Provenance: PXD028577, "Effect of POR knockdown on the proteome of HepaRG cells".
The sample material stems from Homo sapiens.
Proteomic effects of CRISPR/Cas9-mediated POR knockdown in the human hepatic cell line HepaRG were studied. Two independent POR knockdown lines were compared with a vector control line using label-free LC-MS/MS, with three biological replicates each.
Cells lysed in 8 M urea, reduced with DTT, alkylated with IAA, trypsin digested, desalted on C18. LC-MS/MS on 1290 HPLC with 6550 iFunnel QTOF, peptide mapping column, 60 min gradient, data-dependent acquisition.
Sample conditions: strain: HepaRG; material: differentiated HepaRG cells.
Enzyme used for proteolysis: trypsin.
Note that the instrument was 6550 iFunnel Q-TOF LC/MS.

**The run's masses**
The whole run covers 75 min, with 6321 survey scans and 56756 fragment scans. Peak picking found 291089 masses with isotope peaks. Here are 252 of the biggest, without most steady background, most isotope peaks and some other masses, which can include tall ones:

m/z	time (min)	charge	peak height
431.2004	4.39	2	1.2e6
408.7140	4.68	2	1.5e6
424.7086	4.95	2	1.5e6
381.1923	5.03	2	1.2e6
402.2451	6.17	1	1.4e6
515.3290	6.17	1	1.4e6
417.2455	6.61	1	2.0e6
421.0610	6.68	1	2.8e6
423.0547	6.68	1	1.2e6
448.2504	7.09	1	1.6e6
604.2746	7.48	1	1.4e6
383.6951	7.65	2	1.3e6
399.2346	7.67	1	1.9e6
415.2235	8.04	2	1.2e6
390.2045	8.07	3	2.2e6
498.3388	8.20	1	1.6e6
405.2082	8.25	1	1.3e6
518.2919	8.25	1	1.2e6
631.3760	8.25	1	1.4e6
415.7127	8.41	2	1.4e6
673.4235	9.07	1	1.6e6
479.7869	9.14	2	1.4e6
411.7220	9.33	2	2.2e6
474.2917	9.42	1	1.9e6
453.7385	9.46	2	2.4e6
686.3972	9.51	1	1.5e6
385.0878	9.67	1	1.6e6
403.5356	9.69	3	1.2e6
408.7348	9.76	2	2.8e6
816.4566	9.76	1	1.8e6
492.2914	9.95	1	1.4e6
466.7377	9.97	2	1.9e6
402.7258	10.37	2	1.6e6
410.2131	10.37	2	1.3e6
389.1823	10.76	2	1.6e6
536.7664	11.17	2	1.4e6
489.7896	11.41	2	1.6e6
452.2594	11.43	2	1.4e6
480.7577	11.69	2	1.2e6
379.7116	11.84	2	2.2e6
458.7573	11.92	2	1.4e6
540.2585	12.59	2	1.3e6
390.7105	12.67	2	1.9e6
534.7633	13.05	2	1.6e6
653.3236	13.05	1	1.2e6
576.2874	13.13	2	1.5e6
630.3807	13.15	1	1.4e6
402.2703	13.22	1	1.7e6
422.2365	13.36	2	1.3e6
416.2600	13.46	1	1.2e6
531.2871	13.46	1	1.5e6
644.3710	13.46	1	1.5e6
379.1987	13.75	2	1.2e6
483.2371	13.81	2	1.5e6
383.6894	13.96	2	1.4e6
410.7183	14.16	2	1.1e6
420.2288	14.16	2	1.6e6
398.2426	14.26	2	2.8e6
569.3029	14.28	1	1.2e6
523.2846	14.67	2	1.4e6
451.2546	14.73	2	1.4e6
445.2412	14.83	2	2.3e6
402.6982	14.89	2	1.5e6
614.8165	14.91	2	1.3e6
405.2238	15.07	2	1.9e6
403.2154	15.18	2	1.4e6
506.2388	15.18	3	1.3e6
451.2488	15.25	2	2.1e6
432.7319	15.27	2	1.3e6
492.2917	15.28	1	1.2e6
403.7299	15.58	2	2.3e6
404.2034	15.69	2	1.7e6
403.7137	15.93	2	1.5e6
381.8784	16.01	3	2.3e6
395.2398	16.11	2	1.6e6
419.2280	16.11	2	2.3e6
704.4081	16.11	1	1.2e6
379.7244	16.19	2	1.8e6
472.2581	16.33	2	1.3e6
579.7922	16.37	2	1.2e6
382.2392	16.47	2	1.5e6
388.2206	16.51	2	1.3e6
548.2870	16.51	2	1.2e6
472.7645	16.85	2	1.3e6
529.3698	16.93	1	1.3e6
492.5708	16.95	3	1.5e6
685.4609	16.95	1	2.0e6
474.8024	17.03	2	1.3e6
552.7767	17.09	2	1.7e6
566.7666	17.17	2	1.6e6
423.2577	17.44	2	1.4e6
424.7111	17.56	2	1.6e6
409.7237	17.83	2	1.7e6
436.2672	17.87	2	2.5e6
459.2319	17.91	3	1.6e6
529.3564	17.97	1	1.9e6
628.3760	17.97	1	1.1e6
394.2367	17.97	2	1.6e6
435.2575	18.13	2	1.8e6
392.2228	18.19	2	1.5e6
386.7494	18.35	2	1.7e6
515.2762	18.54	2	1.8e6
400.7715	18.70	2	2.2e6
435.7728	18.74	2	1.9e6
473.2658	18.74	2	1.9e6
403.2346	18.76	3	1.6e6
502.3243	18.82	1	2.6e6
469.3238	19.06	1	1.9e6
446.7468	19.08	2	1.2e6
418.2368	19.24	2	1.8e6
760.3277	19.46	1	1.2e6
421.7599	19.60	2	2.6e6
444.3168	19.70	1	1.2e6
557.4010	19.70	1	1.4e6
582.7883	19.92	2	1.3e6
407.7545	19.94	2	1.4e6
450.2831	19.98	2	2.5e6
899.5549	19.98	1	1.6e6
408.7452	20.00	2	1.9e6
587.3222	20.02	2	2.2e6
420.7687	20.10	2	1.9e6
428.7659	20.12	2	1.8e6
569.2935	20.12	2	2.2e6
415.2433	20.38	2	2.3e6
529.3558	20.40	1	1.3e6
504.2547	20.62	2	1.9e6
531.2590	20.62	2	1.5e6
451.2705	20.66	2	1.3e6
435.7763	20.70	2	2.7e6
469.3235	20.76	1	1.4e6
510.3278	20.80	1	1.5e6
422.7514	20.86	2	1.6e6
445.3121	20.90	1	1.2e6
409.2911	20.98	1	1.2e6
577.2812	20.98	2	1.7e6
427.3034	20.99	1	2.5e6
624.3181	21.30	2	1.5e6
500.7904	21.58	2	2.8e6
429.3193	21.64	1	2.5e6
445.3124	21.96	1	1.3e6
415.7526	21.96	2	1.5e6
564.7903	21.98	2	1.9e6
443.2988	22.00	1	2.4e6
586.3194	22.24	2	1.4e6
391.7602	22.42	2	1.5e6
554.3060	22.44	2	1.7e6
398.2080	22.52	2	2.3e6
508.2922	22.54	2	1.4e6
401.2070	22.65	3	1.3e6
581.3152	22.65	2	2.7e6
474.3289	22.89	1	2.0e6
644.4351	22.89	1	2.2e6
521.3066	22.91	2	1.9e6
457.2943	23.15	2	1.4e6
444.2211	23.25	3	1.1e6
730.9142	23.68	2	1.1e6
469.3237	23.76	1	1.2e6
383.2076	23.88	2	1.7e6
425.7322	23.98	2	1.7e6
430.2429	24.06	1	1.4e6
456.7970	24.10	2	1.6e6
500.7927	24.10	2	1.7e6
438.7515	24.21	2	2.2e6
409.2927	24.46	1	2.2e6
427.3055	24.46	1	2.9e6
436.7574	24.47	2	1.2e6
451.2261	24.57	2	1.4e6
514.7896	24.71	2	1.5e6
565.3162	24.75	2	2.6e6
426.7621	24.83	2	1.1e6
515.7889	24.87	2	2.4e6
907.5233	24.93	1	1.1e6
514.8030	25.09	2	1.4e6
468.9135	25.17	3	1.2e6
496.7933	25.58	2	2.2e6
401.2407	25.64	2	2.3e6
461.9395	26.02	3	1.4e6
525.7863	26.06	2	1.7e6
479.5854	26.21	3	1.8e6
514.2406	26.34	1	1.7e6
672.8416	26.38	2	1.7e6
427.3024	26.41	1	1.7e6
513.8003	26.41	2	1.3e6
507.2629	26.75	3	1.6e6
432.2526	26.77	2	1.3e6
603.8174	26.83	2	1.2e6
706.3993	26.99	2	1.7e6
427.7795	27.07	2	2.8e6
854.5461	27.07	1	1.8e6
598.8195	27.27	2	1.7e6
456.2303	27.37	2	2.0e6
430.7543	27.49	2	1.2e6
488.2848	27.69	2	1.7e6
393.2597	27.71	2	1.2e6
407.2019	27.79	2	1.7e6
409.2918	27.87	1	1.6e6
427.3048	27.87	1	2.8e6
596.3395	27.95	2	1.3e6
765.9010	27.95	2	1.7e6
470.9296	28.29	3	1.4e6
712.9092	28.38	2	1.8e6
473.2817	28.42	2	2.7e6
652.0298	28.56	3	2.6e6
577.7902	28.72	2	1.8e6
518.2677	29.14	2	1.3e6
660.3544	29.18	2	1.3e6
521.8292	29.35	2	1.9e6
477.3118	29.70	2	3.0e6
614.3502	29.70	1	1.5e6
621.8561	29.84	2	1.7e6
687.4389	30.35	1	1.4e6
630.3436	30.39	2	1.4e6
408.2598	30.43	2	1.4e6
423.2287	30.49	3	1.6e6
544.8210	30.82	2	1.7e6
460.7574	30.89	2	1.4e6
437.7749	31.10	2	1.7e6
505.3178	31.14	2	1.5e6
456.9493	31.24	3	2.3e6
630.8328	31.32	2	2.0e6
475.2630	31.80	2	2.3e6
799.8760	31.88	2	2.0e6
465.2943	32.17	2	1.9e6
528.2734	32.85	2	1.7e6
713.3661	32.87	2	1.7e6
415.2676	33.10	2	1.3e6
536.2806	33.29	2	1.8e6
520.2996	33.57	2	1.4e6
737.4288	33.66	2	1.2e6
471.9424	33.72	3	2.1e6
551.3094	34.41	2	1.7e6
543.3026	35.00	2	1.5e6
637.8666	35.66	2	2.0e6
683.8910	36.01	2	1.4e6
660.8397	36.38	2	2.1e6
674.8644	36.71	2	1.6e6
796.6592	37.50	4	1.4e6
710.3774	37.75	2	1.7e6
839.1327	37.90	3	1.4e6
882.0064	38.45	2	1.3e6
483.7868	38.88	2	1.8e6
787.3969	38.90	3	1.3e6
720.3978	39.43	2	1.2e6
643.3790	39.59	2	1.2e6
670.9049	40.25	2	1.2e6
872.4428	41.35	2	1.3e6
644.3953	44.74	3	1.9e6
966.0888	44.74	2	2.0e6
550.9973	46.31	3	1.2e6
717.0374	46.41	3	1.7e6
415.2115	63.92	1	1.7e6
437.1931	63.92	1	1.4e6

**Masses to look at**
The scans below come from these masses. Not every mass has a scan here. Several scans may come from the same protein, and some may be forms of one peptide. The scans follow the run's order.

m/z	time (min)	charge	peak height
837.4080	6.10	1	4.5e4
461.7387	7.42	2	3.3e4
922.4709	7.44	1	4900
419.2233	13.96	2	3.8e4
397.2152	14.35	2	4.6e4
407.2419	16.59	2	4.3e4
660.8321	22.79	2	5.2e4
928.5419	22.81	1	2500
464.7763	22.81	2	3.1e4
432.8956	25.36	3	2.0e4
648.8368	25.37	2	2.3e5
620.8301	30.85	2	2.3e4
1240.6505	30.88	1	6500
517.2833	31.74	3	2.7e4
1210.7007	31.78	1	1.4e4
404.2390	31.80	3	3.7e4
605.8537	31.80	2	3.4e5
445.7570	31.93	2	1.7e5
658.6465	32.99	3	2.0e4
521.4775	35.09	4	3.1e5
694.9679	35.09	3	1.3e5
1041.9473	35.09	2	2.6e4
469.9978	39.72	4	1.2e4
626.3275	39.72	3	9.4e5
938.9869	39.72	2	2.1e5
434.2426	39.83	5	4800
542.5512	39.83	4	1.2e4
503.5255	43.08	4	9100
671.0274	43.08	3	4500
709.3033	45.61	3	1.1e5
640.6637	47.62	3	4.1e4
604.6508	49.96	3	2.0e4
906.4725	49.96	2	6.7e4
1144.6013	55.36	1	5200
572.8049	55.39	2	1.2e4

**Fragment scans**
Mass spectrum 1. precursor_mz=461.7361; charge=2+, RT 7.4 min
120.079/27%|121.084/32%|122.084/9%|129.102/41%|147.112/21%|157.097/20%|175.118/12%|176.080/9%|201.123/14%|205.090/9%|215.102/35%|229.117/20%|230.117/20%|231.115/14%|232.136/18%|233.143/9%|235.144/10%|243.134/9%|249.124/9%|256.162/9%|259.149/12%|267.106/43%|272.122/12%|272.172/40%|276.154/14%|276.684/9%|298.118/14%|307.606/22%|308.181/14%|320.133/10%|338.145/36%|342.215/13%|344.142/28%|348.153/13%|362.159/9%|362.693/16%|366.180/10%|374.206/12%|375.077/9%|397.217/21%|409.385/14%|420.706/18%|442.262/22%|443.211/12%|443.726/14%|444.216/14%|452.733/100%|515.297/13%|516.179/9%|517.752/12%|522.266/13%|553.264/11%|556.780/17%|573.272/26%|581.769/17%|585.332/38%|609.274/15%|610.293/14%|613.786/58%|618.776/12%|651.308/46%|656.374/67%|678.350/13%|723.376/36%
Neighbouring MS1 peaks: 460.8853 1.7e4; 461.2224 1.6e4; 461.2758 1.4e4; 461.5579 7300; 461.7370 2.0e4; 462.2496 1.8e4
Peak identities:
175.118  y1
272.172  y2
585.332  y5
656.374  y6
397.217  y7^2+
267.106  b2
338.145  b3
522.266  b5
651.308  b6
320.133  b3-H2O
452.733  precursor-H2O^2+
256.162  int AAL
Peptide matches:
- EHAALEPR (90%)

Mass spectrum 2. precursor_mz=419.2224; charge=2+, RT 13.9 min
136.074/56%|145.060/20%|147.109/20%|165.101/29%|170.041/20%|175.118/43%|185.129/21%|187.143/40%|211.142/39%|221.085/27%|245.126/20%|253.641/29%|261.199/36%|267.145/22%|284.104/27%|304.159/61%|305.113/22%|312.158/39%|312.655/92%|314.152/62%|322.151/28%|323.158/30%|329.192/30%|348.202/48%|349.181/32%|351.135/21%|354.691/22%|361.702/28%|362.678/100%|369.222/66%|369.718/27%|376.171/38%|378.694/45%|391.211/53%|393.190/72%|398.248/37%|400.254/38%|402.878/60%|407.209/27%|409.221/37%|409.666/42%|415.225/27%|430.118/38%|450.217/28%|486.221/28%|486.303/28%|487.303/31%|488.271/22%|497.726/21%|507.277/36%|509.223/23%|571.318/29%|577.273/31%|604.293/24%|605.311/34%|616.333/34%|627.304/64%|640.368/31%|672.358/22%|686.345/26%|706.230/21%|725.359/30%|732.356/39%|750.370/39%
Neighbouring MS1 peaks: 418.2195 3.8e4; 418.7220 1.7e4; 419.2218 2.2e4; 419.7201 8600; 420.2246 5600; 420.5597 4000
Peak identities:
175.118  y1
393.190  y3
627.304  y5
314.152  y5^2+
362.678  y6^2+
211.142  b2
348.202  b3
376.171  y3-NH3
323.158  b6-H2O^2+
322.151  int HPS
Peptide matches:
- IPHPSMR (98%)

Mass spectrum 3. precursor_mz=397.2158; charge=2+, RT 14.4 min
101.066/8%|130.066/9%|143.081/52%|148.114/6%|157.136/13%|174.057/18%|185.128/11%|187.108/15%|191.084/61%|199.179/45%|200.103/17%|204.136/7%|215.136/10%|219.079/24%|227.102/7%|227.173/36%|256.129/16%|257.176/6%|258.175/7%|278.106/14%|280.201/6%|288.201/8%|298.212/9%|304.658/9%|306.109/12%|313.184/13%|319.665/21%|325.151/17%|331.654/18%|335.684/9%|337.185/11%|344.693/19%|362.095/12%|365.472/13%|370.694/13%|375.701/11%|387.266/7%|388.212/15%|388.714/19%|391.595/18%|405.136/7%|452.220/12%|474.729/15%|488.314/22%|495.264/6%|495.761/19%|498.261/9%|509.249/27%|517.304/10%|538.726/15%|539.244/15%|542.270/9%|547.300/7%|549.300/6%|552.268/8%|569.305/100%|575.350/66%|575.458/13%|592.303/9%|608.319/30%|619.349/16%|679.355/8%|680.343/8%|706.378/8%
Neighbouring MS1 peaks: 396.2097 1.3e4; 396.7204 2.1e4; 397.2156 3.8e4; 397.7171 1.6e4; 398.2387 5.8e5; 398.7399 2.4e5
Peak identities:
288.201  y2
387.266  y3
488.314  y4
575.350  y5
706.378  y6
219.079  b2
306.109  b3
344.693  y6-H2O^2+
191.084  a2
388.212  precursor-H2O^2+
Peptide matches:
- SMSTVIR (99%)

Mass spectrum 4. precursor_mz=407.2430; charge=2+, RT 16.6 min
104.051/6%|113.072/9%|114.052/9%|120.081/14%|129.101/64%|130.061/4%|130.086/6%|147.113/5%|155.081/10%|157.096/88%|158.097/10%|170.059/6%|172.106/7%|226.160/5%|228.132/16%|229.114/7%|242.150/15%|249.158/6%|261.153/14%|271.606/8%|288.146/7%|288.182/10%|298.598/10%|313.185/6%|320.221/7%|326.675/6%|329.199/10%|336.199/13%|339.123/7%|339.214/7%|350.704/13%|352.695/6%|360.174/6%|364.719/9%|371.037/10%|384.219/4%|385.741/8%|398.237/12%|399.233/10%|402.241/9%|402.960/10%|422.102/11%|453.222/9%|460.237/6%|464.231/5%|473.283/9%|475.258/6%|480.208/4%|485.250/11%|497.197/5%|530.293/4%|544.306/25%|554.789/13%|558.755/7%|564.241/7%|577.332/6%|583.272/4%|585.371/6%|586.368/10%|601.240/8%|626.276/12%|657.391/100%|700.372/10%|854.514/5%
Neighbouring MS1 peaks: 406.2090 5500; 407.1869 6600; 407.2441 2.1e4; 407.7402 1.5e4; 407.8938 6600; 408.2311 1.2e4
Peak identities:
147.113  y1
544.306  y5
657.391  y6
329.199  y6^2+
157.096  b2
384.219  b4
130.086  y1-NH3
129.101  a2
398.237  precursor-H2O^2+
228.132  int LN
Peptide matches:
- GVLNSPVK (95%)

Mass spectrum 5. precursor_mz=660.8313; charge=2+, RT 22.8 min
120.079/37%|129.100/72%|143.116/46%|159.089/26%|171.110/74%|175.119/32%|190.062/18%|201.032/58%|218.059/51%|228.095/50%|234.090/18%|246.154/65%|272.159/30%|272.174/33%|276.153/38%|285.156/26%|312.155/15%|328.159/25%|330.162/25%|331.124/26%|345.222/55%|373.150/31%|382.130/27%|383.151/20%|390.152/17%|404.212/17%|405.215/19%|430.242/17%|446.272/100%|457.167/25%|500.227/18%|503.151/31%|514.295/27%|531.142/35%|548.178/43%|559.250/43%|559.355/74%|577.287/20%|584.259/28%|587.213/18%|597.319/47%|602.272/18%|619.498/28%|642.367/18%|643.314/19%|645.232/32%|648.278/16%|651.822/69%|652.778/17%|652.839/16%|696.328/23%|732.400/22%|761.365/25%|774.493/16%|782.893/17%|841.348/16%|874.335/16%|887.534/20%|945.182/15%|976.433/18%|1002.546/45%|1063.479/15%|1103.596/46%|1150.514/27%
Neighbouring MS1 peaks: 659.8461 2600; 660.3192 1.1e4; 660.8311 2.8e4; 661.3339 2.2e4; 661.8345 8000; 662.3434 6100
Peak identities:
175.119  y1
246.154  y2
345.222  y3
446.272  y4
559.355  y5
887.534  y8
1002.546  y9
1103.596  y10
218.059  b2
548.178  b5
976.433  b9
531.142  b5-NH3
190.062  a2
651.822  precursor-H2O^2+
272.159  int TVA
331.124  int TDN
Peptide matches:
- GC[Carbamidomethyl]TDNLTLTVAR (99%)

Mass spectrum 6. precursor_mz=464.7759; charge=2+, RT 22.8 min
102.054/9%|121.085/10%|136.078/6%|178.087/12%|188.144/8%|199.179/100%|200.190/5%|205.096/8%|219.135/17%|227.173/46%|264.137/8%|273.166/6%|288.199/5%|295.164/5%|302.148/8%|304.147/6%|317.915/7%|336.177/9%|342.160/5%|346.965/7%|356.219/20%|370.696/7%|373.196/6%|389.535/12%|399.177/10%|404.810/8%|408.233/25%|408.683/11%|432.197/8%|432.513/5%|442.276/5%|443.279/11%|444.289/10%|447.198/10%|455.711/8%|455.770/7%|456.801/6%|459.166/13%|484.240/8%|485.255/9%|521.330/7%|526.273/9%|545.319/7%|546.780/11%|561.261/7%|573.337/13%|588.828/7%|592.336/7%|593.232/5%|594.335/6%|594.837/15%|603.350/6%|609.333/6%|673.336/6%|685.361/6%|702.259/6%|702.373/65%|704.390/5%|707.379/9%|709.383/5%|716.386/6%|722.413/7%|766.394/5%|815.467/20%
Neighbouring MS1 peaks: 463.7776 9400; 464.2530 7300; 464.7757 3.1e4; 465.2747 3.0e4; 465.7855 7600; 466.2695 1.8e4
Peak identities:
288.199  y2
444.289  y4
573.337  y5
702.373  y6
815.467  y7
408.233  y7^2+
227.173  b2
356.219  b3
485.255  b4
685.361  y6-NH3
199.179  a2
455.770  precursor-H2O^2+
102.054  imm(E)
Peptide matches:
- LLEEGVLR (99%)

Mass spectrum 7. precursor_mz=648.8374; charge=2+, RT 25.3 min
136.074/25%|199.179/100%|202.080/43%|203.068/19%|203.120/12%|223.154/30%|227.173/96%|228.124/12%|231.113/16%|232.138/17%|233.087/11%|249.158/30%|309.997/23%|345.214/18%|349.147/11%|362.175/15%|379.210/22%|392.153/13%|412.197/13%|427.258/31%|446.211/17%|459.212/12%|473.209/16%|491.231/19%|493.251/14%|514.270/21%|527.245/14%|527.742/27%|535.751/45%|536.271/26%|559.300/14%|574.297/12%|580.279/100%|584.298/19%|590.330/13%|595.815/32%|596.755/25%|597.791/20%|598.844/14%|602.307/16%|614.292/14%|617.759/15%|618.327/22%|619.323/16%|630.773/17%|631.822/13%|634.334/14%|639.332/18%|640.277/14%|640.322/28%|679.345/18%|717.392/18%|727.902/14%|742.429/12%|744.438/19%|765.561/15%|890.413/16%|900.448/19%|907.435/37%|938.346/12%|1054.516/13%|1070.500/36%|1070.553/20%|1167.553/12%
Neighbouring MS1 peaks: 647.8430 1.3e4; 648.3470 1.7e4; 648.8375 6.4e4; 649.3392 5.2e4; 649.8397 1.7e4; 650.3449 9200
Peak identities:
232.138  y2
379.210  y3
493.251  y4
580.279  y5
679.345  y6
907.435  y8
1070.500  y9
535.751  y9^2+
227.173  b2
618.327  b5
717.392  b6
890.413  y8-NH3
527.245  y9-NH3^2+
900.448  b8-H2O
199.179  a2
590.330  a5
640.322  precursor-NH3^2+
202.080  int SN
349.147  int SNF
392.153  int YNN
136.074  imm(Y)
Peptide matches:
- LLYNNVSNFGR (99%)

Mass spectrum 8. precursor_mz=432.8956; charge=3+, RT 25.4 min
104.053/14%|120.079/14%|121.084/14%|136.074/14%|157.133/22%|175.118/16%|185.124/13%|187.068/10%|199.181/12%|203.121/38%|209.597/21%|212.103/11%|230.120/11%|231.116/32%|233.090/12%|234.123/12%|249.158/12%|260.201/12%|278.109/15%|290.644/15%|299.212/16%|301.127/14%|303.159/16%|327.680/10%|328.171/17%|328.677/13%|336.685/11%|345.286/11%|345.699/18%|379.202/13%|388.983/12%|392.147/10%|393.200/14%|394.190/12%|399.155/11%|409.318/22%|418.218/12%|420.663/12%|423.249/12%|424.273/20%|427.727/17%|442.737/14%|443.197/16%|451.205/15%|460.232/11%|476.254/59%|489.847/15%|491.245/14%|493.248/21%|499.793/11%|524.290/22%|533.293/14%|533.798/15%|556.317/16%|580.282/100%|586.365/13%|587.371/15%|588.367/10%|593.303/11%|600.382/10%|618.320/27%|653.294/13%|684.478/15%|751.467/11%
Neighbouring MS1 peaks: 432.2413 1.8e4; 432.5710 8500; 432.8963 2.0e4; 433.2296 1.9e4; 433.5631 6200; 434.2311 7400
The same neutral mass as scan 7, in a different charge state and at about the same time. The peaks in common include scan 7's b5, y3, y4 and y5.
Peak identities:
175.118  y1
379.202  y3
493.248  y4
580.282  y5
290.644  y5^2+
618.320  b5
199.181  a2
120.079  imm(F)
136.074  imm(Y)
Peptide matches:
- LLYNNVSNFGR (99%)

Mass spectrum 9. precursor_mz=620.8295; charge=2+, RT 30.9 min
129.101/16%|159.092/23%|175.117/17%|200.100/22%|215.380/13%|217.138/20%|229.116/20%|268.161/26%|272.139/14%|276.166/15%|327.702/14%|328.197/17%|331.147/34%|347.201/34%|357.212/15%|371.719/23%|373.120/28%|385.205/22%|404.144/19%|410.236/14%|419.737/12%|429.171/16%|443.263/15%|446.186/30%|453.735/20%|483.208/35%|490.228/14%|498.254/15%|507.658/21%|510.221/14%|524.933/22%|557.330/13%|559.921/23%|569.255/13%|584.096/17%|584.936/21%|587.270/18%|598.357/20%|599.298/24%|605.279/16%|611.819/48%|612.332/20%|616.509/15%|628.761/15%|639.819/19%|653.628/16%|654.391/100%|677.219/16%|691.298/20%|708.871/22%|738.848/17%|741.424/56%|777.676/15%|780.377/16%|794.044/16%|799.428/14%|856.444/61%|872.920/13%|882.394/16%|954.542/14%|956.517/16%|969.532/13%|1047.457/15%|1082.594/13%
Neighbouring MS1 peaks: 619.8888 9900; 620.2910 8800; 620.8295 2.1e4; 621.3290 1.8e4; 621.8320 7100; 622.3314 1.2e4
Peak identities:
175.117  y1
347.201  y3
557.330  y5
654.391  y6
327.702  y6^2+
741.424  y7
856.444  y8
969.532  y9
385.205  b3
587.270  b5
443.263  y4-NH3
569.255  b5-H2O
129.101  a1
357.212  a3
611.819  precursor-H2O^2+
Peptide matches:
- [Carbamyl]-LDIDSPPITAR (85%)

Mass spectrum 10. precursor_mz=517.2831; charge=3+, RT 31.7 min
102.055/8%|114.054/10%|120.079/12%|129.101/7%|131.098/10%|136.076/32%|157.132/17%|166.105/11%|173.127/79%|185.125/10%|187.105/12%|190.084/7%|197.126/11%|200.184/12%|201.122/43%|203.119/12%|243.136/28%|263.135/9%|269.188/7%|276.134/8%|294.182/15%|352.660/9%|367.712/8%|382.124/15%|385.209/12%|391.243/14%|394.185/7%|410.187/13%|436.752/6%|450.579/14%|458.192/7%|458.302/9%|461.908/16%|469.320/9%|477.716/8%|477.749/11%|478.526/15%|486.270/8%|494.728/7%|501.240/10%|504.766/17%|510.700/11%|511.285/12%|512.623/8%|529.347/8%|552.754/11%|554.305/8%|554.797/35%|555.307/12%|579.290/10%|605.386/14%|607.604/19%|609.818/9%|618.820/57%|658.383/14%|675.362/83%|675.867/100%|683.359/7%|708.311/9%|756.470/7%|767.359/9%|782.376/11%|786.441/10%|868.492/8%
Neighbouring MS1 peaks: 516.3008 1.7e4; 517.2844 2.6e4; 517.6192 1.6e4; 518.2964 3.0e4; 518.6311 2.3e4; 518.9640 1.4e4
Peak identities:
504.766  y8^2+
554.305  y9^2+
618.820  y10^2+
675.362  y11^2+
450.579  y11^3+
201.122  b2
129.101  y1-H2O
609.818  y10-H2O^2+
173.127  a2
102.055  imm(E)
136.076  imm(Y)
675.867  y11^2+ 13C
Peptide matches:
- SLIEVYMRPLSNK (90%)

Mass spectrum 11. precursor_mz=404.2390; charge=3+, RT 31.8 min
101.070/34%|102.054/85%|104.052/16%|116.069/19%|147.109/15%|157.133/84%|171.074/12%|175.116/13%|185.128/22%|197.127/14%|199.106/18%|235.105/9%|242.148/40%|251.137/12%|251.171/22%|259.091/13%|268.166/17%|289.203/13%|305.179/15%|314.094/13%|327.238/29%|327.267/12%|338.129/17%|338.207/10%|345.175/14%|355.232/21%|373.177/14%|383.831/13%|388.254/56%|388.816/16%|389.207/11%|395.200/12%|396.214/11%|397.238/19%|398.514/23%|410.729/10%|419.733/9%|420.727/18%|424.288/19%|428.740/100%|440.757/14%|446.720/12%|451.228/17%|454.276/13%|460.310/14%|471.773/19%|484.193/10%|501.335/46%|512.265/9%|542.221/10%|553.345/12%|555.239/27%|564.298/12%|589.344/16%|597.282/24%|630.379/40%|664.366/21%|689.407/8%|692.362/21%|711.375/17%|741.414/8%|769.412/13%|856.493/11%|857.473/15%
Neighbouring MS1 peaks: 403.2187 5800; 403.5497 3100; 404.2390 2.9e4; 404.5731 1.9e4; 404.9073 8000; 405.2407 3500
Peak identities:
388.254  y3
501.335  y4
251.171  y4^2+
630.379  y5
428.740  y7^2+
185.128  b2
242.148  b3
355.232  b4
741.414  y6-H2O
419.733  y7-H2O^2+
692.362  b7-H2O
157.133  a2
327.238  a4
268.166  int GLP
101.070  imm(Q)
102.054  imm(E)
Peptide matches:
- AIGLPEELIQK (99%)

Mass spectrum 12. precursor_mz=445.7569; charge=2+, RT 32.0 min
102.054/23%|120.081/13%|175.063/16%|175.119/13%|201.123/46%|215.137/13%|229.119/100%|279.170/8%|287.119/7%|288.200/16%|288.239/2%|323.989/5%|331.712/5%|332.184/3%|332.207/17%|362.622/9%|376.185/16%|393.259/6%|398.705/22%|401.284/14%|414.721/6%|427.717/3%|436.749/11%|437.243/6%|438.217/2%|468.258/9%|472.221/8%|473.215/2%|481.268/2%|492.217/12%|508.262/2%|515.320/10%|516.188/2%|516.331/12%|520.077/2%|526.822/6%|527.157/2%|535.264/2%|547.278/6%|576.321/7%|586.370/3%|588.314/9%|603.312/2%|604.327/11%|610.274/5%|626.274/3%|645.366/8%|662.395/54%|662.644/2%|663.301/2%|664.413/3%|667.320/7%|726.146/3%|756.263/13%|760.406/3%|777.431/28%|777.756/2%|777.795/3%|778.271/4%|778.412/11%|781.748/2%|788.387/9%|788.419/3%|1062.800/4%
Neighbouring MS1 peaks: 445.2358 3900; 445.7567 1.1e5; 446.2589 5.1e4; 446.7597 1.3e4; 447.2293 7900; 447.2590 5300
Peak identities:
175.119  y1
288.200  y2
401.284  y3
515.320  y4
662.395  y5
777.431  y6
229.119  b2
376.185  b3
603.312  b5
645.366  y5-NH3
760.406  y6-NH3
472.221  b4-H2O
201.123  a2
436.749  precursor-H2O^2+
437.243  precursor-NH3^2+
120.081  imm(F)
Peptide matches:
- LDFNLIR (99%)

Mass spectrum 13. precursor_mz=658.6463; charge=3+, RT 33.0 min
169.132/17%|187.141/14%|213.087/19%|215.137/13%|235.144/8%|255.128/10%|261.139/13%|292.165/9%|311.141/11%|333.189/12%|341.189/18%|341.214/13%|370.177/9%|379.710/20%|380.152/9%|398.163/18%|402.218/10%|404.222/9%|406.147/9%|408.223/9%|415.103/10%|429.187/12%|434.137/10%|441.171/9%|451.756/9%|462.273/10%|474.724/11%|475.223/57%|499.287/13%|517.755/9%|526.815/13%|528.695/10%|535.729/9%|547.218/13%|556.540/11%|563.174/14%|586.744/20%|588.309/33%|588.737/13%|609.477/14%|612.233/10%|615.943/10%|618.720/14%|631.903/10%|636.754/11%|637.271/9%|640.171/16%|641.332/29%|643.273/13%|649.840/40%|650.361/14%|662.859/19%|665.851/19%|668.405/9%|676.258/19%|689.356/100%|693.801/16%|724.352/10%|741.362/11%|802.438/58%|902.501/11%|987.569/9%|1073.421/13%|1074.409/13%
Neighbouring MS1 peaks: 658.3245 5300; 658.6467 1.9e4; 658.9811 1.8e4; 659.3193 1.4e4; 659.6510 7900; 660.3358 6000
Peak identities: no ion series assigned
Peptide matches: no peptide assigned

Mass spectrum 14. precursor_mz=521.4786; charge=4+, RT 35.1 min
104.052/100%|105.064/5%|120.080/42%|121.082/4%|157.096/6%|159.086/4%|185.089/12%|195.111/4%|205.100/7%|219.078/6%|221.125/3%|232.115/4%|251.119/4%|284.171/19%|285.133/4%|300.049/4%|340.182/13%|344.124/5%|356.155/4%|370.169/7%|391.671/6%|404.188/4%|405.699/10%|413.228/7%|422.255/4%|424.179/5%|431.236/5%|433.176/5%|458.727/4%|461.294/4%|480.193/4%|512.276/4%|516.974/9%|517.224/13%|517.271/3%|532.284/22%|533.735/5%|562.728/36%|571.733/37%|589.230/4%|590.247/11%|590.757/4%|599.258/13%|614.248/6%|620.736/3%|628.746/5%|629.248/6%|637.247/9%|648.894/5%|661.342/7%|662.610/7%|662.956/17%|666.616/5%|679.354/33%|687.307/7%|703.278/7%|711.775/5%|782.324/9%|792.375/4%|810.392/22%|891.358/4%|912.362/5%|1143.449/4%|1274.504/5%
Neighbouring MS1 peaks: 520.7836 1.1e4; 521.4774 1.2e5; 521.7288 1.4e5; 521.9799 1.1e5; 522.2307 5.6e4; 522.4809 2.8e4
Peak identities:
284.171  y2
431.236  y3
532.284  y4
679.354  y5
340.182  y5^2+
810.392  y6
405.699  y6^2+
687.307  y11^2+
662.610  y16^3+
185.089  b2
912.362  b8
571.733  b10^2+
637.247  b11^2+
413.228  y3-H2O
661.342  y5-H2O
792.375  y6-H2O
562.728  b10-H2O^2+
628.746  b11-NH3^2+
891.358  b15-H2O^2+
157.096  a2
516.974  precursor-H2O^4+
517.224  precursor-NH3^4+
285.133  int FH
104.052  imm(M)
120.080  imm(F)
121.082  imm(F) 13C
629.248  b11-NH3^2+ 13C
Peptide matches:
- PSQMEHAMETMMFTFHK (99%)

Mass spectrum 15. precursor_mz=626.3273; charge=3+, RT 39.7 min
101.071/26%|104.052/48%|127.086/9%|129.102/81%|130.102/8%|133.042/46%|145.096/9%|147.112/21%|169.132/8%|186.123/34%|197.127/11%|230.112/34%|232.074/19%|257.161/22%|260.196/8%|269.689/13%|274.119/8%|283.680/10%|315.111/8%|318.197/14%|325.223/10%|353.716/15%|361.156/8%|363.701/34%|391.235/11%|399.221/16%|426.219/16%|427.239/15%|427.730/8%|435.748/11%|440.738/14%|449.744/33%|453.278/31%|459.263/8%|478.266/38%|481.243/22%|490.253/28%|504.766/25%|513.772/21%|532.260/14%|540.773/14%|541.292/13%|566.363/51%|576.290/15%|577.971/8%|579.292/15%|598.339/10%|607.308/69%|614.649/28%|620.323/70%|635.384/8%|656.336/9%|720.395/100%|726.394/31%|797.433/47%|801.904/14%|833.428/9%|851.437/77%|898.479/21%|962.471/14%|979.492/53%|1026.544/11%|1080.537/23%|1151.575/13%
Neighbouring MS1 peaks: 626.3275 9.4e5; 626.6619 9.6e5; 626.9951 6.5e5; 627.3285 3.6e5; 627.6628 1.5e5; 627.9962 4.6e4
Peak identities:
147.112  y1
260.196  y2
391.235  y3
478.266  y4
607.308  y5
720.395  y6
851.437  y7
426.219  y7^2+
979.492  y8
490.253  y8^2+
1080.537  y9
540.773  y9^2+
1151.575  y10
576.290  y10^2+
257.161  b3
453.278  b5
566.363  b6
726.394  b7
363.701  b7^2+
797.433  b8
399.221  b8^2+
898.479  b9
449.744  b9^2+
1026.544  b10
513.772  b10^2+
579.292  b11^2+
129.102  y1-H2O
833.428  y7-H2O
962.471  y8-NH3
481.243  y8-H2O^2+
532.260  y9-NH3^2+
801.904  y14-H2O^2+
440.738  b9-H2O^2+
504.766  b10-H2O^2+
101.071  a2
620.323  precursor-H2O^3+
169.132  int PV-CO
186.123  int GK
197.127  int PV
230.112  int TQ
232.074  int C[Carbamidomethyl]A
274.119  int IC[Carbamidomethyl]
325.223  int KPV
104.052  imm(M)
133.042  imm(C(cam))
Peptide matches:
- AGKPVIC[Carbamidomethyl]ATQMLESMIK (99%)

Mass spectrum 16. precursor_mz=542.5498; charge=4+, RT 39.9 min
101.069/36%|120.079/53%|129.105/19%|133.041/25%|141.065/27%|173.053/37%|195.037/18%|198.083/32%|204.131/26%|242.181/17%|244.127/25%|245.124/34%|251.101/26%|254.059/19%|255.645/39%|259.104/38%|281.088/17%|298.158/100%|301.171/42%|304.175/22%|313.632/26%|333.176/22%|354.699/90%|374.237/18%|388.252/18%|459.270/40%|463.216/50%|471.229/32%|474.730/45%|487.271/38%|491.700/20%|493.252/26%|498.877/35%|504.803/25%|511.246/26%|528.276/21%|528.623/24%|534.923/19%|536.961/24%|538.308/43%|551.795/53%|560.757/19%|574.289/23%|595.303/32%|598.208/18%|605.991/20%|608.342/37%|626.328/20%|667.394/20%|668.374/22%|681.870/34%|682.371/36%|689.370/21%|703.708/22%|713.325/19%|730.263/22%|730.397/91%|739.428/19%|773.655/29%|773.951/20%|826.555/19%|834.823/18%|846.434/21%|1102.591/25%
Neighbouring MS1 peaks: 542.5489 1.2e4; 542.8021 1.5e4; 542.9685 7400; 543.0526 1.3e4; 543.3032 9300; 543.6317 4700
Peak identities:
1102.591  y10
551.795  y10^2+
608.342  y11^2+
681.870  y12^2+
730.397  y13^2+
487.271  y13^3+
304.175  b2
595.303  b5
298.158  b5^2+
354.699  b6^2+
626.328  b11^2+
463.216  int LADY
120.079  imm(F)
682.371  y12^2+ 13C
Peptide matches:
- RFPHGIPFLADYVHSLGLK (90%)

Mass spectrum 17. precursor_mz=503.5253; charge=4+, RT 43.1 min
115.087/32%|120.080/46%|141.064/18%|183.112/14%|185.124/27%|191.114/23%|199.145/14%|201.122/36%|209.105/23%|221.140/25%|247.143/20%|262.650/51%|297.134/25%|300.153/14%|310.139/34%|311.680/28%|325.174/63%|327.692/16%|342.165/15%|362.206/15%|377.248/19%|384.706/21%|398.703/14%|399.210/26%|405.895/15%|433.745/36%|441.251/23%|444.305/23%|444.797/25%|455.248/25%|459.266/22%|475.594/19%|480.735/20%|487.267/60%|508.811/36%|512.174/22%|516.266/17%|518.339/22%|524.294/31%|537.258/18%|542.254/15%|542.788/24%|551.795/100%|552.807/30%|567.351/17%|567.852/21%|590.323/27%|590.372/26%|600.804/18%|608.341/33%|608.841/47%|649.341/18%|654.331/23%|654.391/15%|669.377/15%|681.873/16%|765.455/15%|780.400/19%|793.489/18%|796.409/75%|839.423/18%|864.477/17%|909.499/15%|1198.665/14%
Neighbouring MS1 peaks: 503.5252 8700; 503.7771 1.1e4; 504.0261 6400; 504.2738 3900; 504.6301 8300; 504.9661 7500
Compared with scan 16, this peptide measures about 156.10 Da lighter. The peaks in common include that scan's y10^2+, y11^2+, y12^2+ and y13^3+.
Peak identities:
654.391  y6
327.692  y6^2+
551.795  y10^2+
608.341  y11^2+
405.895  y11^3+
681.873  y12^2+
487.267  y13^3+
649.341  b6
325.174  b6^2+
796.409  b7
398.703  b7^2+
909.499  b8
455.248  b8^2+
542.788  y10-H2O^2+
300.153  int LAD
120.080  imm(F)
608.841  y11^2+ 13C
Peptide matches:
- FPHGIPFLADYVHSLGLK (90%)

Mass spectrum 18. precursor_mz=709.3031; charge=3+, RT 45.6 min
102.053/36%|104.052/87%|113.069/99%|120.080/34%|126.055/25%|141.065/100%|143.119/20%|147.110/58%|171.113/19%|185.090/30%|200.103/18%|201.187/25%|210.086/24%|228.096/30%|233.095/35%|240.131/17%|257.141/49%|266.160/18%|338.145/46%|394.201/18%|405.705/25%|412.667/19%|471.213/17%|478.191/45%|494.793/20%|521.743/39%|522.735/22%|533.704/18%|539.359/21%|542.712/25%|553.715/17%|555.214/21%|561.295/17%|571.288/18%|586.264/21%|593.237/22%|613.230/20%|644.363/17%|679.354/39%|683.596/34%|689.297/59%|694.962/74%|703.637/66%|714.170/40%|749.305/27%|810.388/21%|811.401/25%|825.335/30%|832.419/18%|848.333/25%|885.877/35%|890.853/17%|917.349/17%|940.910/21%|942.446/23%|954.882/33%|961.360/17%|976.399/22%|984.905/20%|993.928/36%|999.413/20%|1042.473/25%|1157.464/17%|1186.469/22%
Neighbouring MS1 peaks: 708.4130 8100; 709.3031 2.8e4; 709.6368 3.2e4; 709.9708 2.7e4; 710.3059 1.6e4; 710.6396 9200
Relative to scan 14, this peptide measures about 43.00 Da heavier. The peaks in common include scan 14's y5, y6 and y6^2+. Shifted by that mass, divided by the ion's charge: that scan's b2 to 228.096, b10^2+ to 593.237.
Peak identities:
679.354  y5
810.388  y6
405.705  y6^2+
1042.473  y8
521.743  y8^2+
586.264  y9^2+
885.877  y14^2+
141.065  b1
228.096  b2
412.667  b7^2+
478.191  b8^2+
542.712  b9^2+
593.237  b10^2+
848.333  b14^2+
266.160  y2-H2O
940.910  y15-H2O^2+
984.905  y16-NH3^2+
210.086  b2-H2O
338.145  b3-H2O
533.704  b9-H2O^2+
113.069  a1
200.103  a2
703.637  precursor-NH3^3+
233.095  int TM
102.053  imm(E)
104.052  imm(M)
120.080  imm(F)
Peptide matches:
- [Carbamyl]-PSQMEHAMETMMFTFHK (75%)

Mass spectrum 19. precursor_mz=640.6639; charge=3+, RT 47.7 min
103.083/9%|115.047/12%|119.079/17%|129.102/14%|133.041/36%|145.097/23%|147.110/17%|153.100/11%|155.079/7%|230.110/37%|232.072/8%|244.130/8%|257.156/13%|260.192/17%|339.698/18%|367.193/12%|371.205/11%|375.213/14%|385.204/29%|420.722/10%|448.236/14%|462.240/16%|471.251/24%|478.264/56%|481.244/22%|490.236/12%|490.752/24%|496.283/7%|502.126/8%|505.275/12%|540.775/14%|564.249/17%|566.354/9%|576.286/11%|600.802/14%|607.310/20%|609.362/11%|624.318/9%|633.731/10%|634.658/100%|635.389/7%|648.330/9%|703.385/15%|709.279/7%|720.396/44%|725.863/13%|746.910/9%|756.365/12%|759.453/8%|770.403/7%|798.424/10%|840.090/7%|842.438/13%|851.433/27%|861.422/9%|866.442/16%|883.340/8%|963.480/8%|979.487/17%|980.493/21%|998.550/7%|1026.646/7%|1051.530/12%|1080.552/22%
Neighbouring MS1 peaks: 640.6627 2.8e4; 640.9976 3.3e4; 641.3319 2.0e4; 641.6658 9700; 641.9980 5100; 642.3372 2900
Peak identities:
147.110  y1
260.192  y2
478.264  y4
607.310  y5
720.396  y6
851.433  y7
979.487  y8
1080.552  y9
540.775  y9^2+
576.286  y10^2+
496.283  b5
609.362  b6
385.204  b7^2+
420.722  b8^2+
471.251  b9^2+
600.802  b11^2+
129.102  y1-H2O
481.244  y8-H2O^2+
462.240  b9-H2O^2+
1051.530  b10-H2O
648.330  b12-H2O^2+
756.365  b14-H2O^2+
634.658  precursor-H2O^3+
232.072  int C[Carbamidomethyl]A
980.493  y8 13C
Peptide matches:
- AGK[Carbamyl]PVIC[Carbamidomethyl]ATQMLESMIK (40%)
- [Carbamyl]-AGKPVIC[Carbamidomethyl]ATQMLESMIK (30%)
The doubt is over which residue is modified.

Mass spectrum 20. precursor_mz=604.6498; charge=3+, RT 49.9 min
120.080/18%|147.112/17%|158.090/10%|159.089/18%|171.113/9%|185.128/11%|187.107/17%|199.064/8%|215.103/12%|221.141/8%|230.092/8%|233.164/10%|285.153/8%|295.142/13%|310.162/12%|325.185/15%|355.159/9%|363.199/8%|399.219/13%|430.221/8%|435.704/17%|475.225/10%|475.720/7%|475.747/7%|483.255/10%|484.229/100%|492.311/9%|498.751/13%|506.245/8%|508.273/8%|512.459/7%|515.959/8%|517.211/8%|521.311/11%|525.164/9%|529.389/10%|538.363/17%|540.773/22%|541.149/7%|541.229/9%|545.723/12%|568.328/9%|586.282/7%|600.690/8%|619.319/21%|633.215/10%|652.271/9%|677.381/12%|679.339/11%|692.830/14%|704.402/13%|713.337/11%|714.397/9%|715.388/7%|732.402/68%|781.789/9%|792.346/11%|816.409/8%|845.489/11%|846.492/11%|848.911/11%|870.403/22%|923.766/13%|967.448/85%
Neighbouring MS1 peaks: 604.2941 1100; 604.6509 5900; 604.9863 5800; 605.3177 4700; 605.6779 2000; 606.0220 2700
Peak identities:
147.112  y1
870.403  y7
435.704  y7^2+
967.448  y8
484.229  y8^2+
540.773  y9^2+
325.185  b4
619.319  b6
732.402  b7
845.489  b8
475.225  y8-H2O^2+
475.720  y8-NH3^2+
714.397  b7-H2O
171.113  int GL
295.142  int FF
521.311  int LFFI
120.080  imm(F)
846.492  b8 13C
Peptide matches:
- GPGLFFILPC[Carbamidomethyl]TDSFIK (90%)

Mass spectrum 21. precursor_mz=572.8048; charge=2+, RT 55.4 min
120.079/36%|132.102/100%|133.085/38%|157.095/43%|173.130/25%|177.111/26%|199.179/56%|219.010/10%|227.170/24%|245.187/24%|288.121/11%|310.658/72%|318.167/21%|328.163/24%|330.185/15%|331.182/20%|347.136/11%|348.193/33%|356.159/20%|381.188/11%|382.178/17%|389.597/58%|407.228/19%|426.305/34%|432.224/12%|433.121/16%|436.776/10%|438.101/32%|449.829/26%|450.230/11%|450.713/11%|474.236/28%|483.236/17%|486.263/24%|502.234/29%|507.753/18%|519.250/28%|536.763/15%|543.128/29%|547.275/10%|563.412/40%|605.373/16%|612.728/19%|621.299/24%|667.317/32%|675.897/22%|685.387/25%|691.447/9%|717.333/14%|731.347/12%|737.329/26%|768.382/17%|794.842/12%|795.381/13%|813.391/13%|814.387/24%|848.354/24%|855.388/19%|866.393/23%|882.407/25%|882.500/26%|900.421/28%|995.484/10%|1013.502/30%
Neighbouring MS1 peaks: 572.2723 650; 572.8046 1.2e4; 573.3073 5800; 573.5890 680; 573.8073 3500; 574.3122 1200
Peak identities:
132.102  y1
245.187  y2
157.095  b2
432.224  b4
519.250  b5
813.391  b7
900.421  b8
1013.502  b9
502.234  b5-NH3
795.381  b7-H2O
882.407  b8-H2O
995.484  b9-H2O
348.193  int FSL
120.079  imm(F)
Peptide matches:
- VGFQSFFSLI (99%)

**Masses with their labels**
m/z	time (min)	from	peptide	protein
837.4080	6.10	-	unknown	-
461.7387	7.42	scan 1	EHAALEPR	ACO2
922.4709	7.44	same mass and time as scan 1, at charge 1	EHAALEPR	ACO2
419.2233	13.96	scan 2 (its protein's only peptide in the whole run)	IPHPSMR	RUNX2 (rests on one peptide)
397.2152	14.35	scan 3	SMSTVIR	ATP2B4 (or a close relative)
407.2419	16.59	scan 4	GVLNSPVK	SEC24C
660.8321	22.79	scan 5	GC[Carbamidomethyl]TDNLTLTVAR	PDLIM1
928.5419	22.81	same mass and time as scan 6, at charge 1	LLEEGVLR	PDXDC1
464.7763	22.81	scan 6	LLEEGVLR	PDXDC1
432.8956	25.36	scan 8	LLYNNVSNFGR	CLTC
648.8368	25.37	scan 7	LLYNNVSNFGR	CLTC
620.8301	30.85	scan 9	[Carbamyl]-LDIDSPPITAR	PKM
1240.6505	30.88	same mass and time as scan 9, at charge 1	[Carbamyl]-LDIDSPPITAR	PKM
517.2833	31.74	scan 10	SLIEVYMRPLSNK	NAGA
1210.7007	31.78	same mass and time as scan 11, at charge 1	AIGLPEELIQK	FABP1
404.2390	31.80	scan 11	AIGLPEELIQK	FABP1
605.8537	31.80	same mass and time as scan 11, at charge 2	AIGLPEELIQK	FABP1
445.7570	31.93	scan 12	LDFNLIR	ATIC
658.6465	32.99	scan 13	unknown	-
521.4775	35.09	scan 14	PSQMEHAMETMMFTFHK	S100A10
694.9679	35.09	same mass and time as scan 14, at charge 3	PSQMEHAMETMMFTFHK	S100A10
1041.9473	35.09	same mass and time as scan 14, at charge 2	PSQMEHAMETMMFTFHK	S100A10
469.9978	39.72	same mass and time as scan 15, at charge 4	AGKPVIC[Carbamidomethyl]ATQMLESMIK	PKM
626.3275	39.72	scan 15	AGKPVIC[Carbamidomethyl]ATQMLESMIK	PKM
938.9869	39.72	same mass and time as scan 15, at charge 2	AGKPVIC[Carbamidomethyl]ATQMLESMIK	PKM
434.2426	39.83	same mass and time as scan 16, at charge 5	RFPHGIPFLADYVHSLGLK	NAGA
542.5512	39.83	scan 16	RFPHGIPFLADYVHSLGLK	NAGA
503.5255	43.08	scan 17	FPHGIPFLADYVHSLGLK	NAGA
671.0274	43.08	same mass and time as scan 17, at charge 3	FPHGIPFLADYVHSLGLK	NAGA
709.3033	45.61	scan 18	[Carbamyl]-PSQMEHAMETMMFTFHK (uncertain)	S100A10, if the peptide is right
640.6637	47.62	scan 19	AGK[Carbamyl]PVIC[Carbamidomethyl]ATQMLESMIK (only a guess)	PKM, if the peptide is right
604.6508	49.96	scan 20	GPGLFFILPC[Carbamidomethyl]TDSFIK	STOM
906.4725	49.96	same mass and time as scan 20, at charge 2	GPGLFFILPC[Carbamidomethyl]TDSFIK	STOM
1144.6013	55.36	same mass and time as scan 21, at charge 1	VGFQSFFSLI	S100A10
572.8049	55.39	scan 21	VGFQSFFSLI	S100A10

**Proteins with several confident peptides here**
- Scans 9 and 15: 2 peptides of Pyruvate kinase PKM (PKM, P14618). These scans cover residues 33-43 and 320-336 of its 531 residues. Scan 19 may belong here too.
- Scans 10, 16 and 17: 3 peptides of Alpha-N-acetylgalactosaminidase (NAGA, P17050). These scans cover residues 97-115 and 322-334 of its 411 residues.
- Scans 14 and 21: 2 peptides of Protein S100-A10 (S100A10, P60903). These scans cover residues 2-18 and 67-76 of its 97 residues. Scan 18 may belong here too.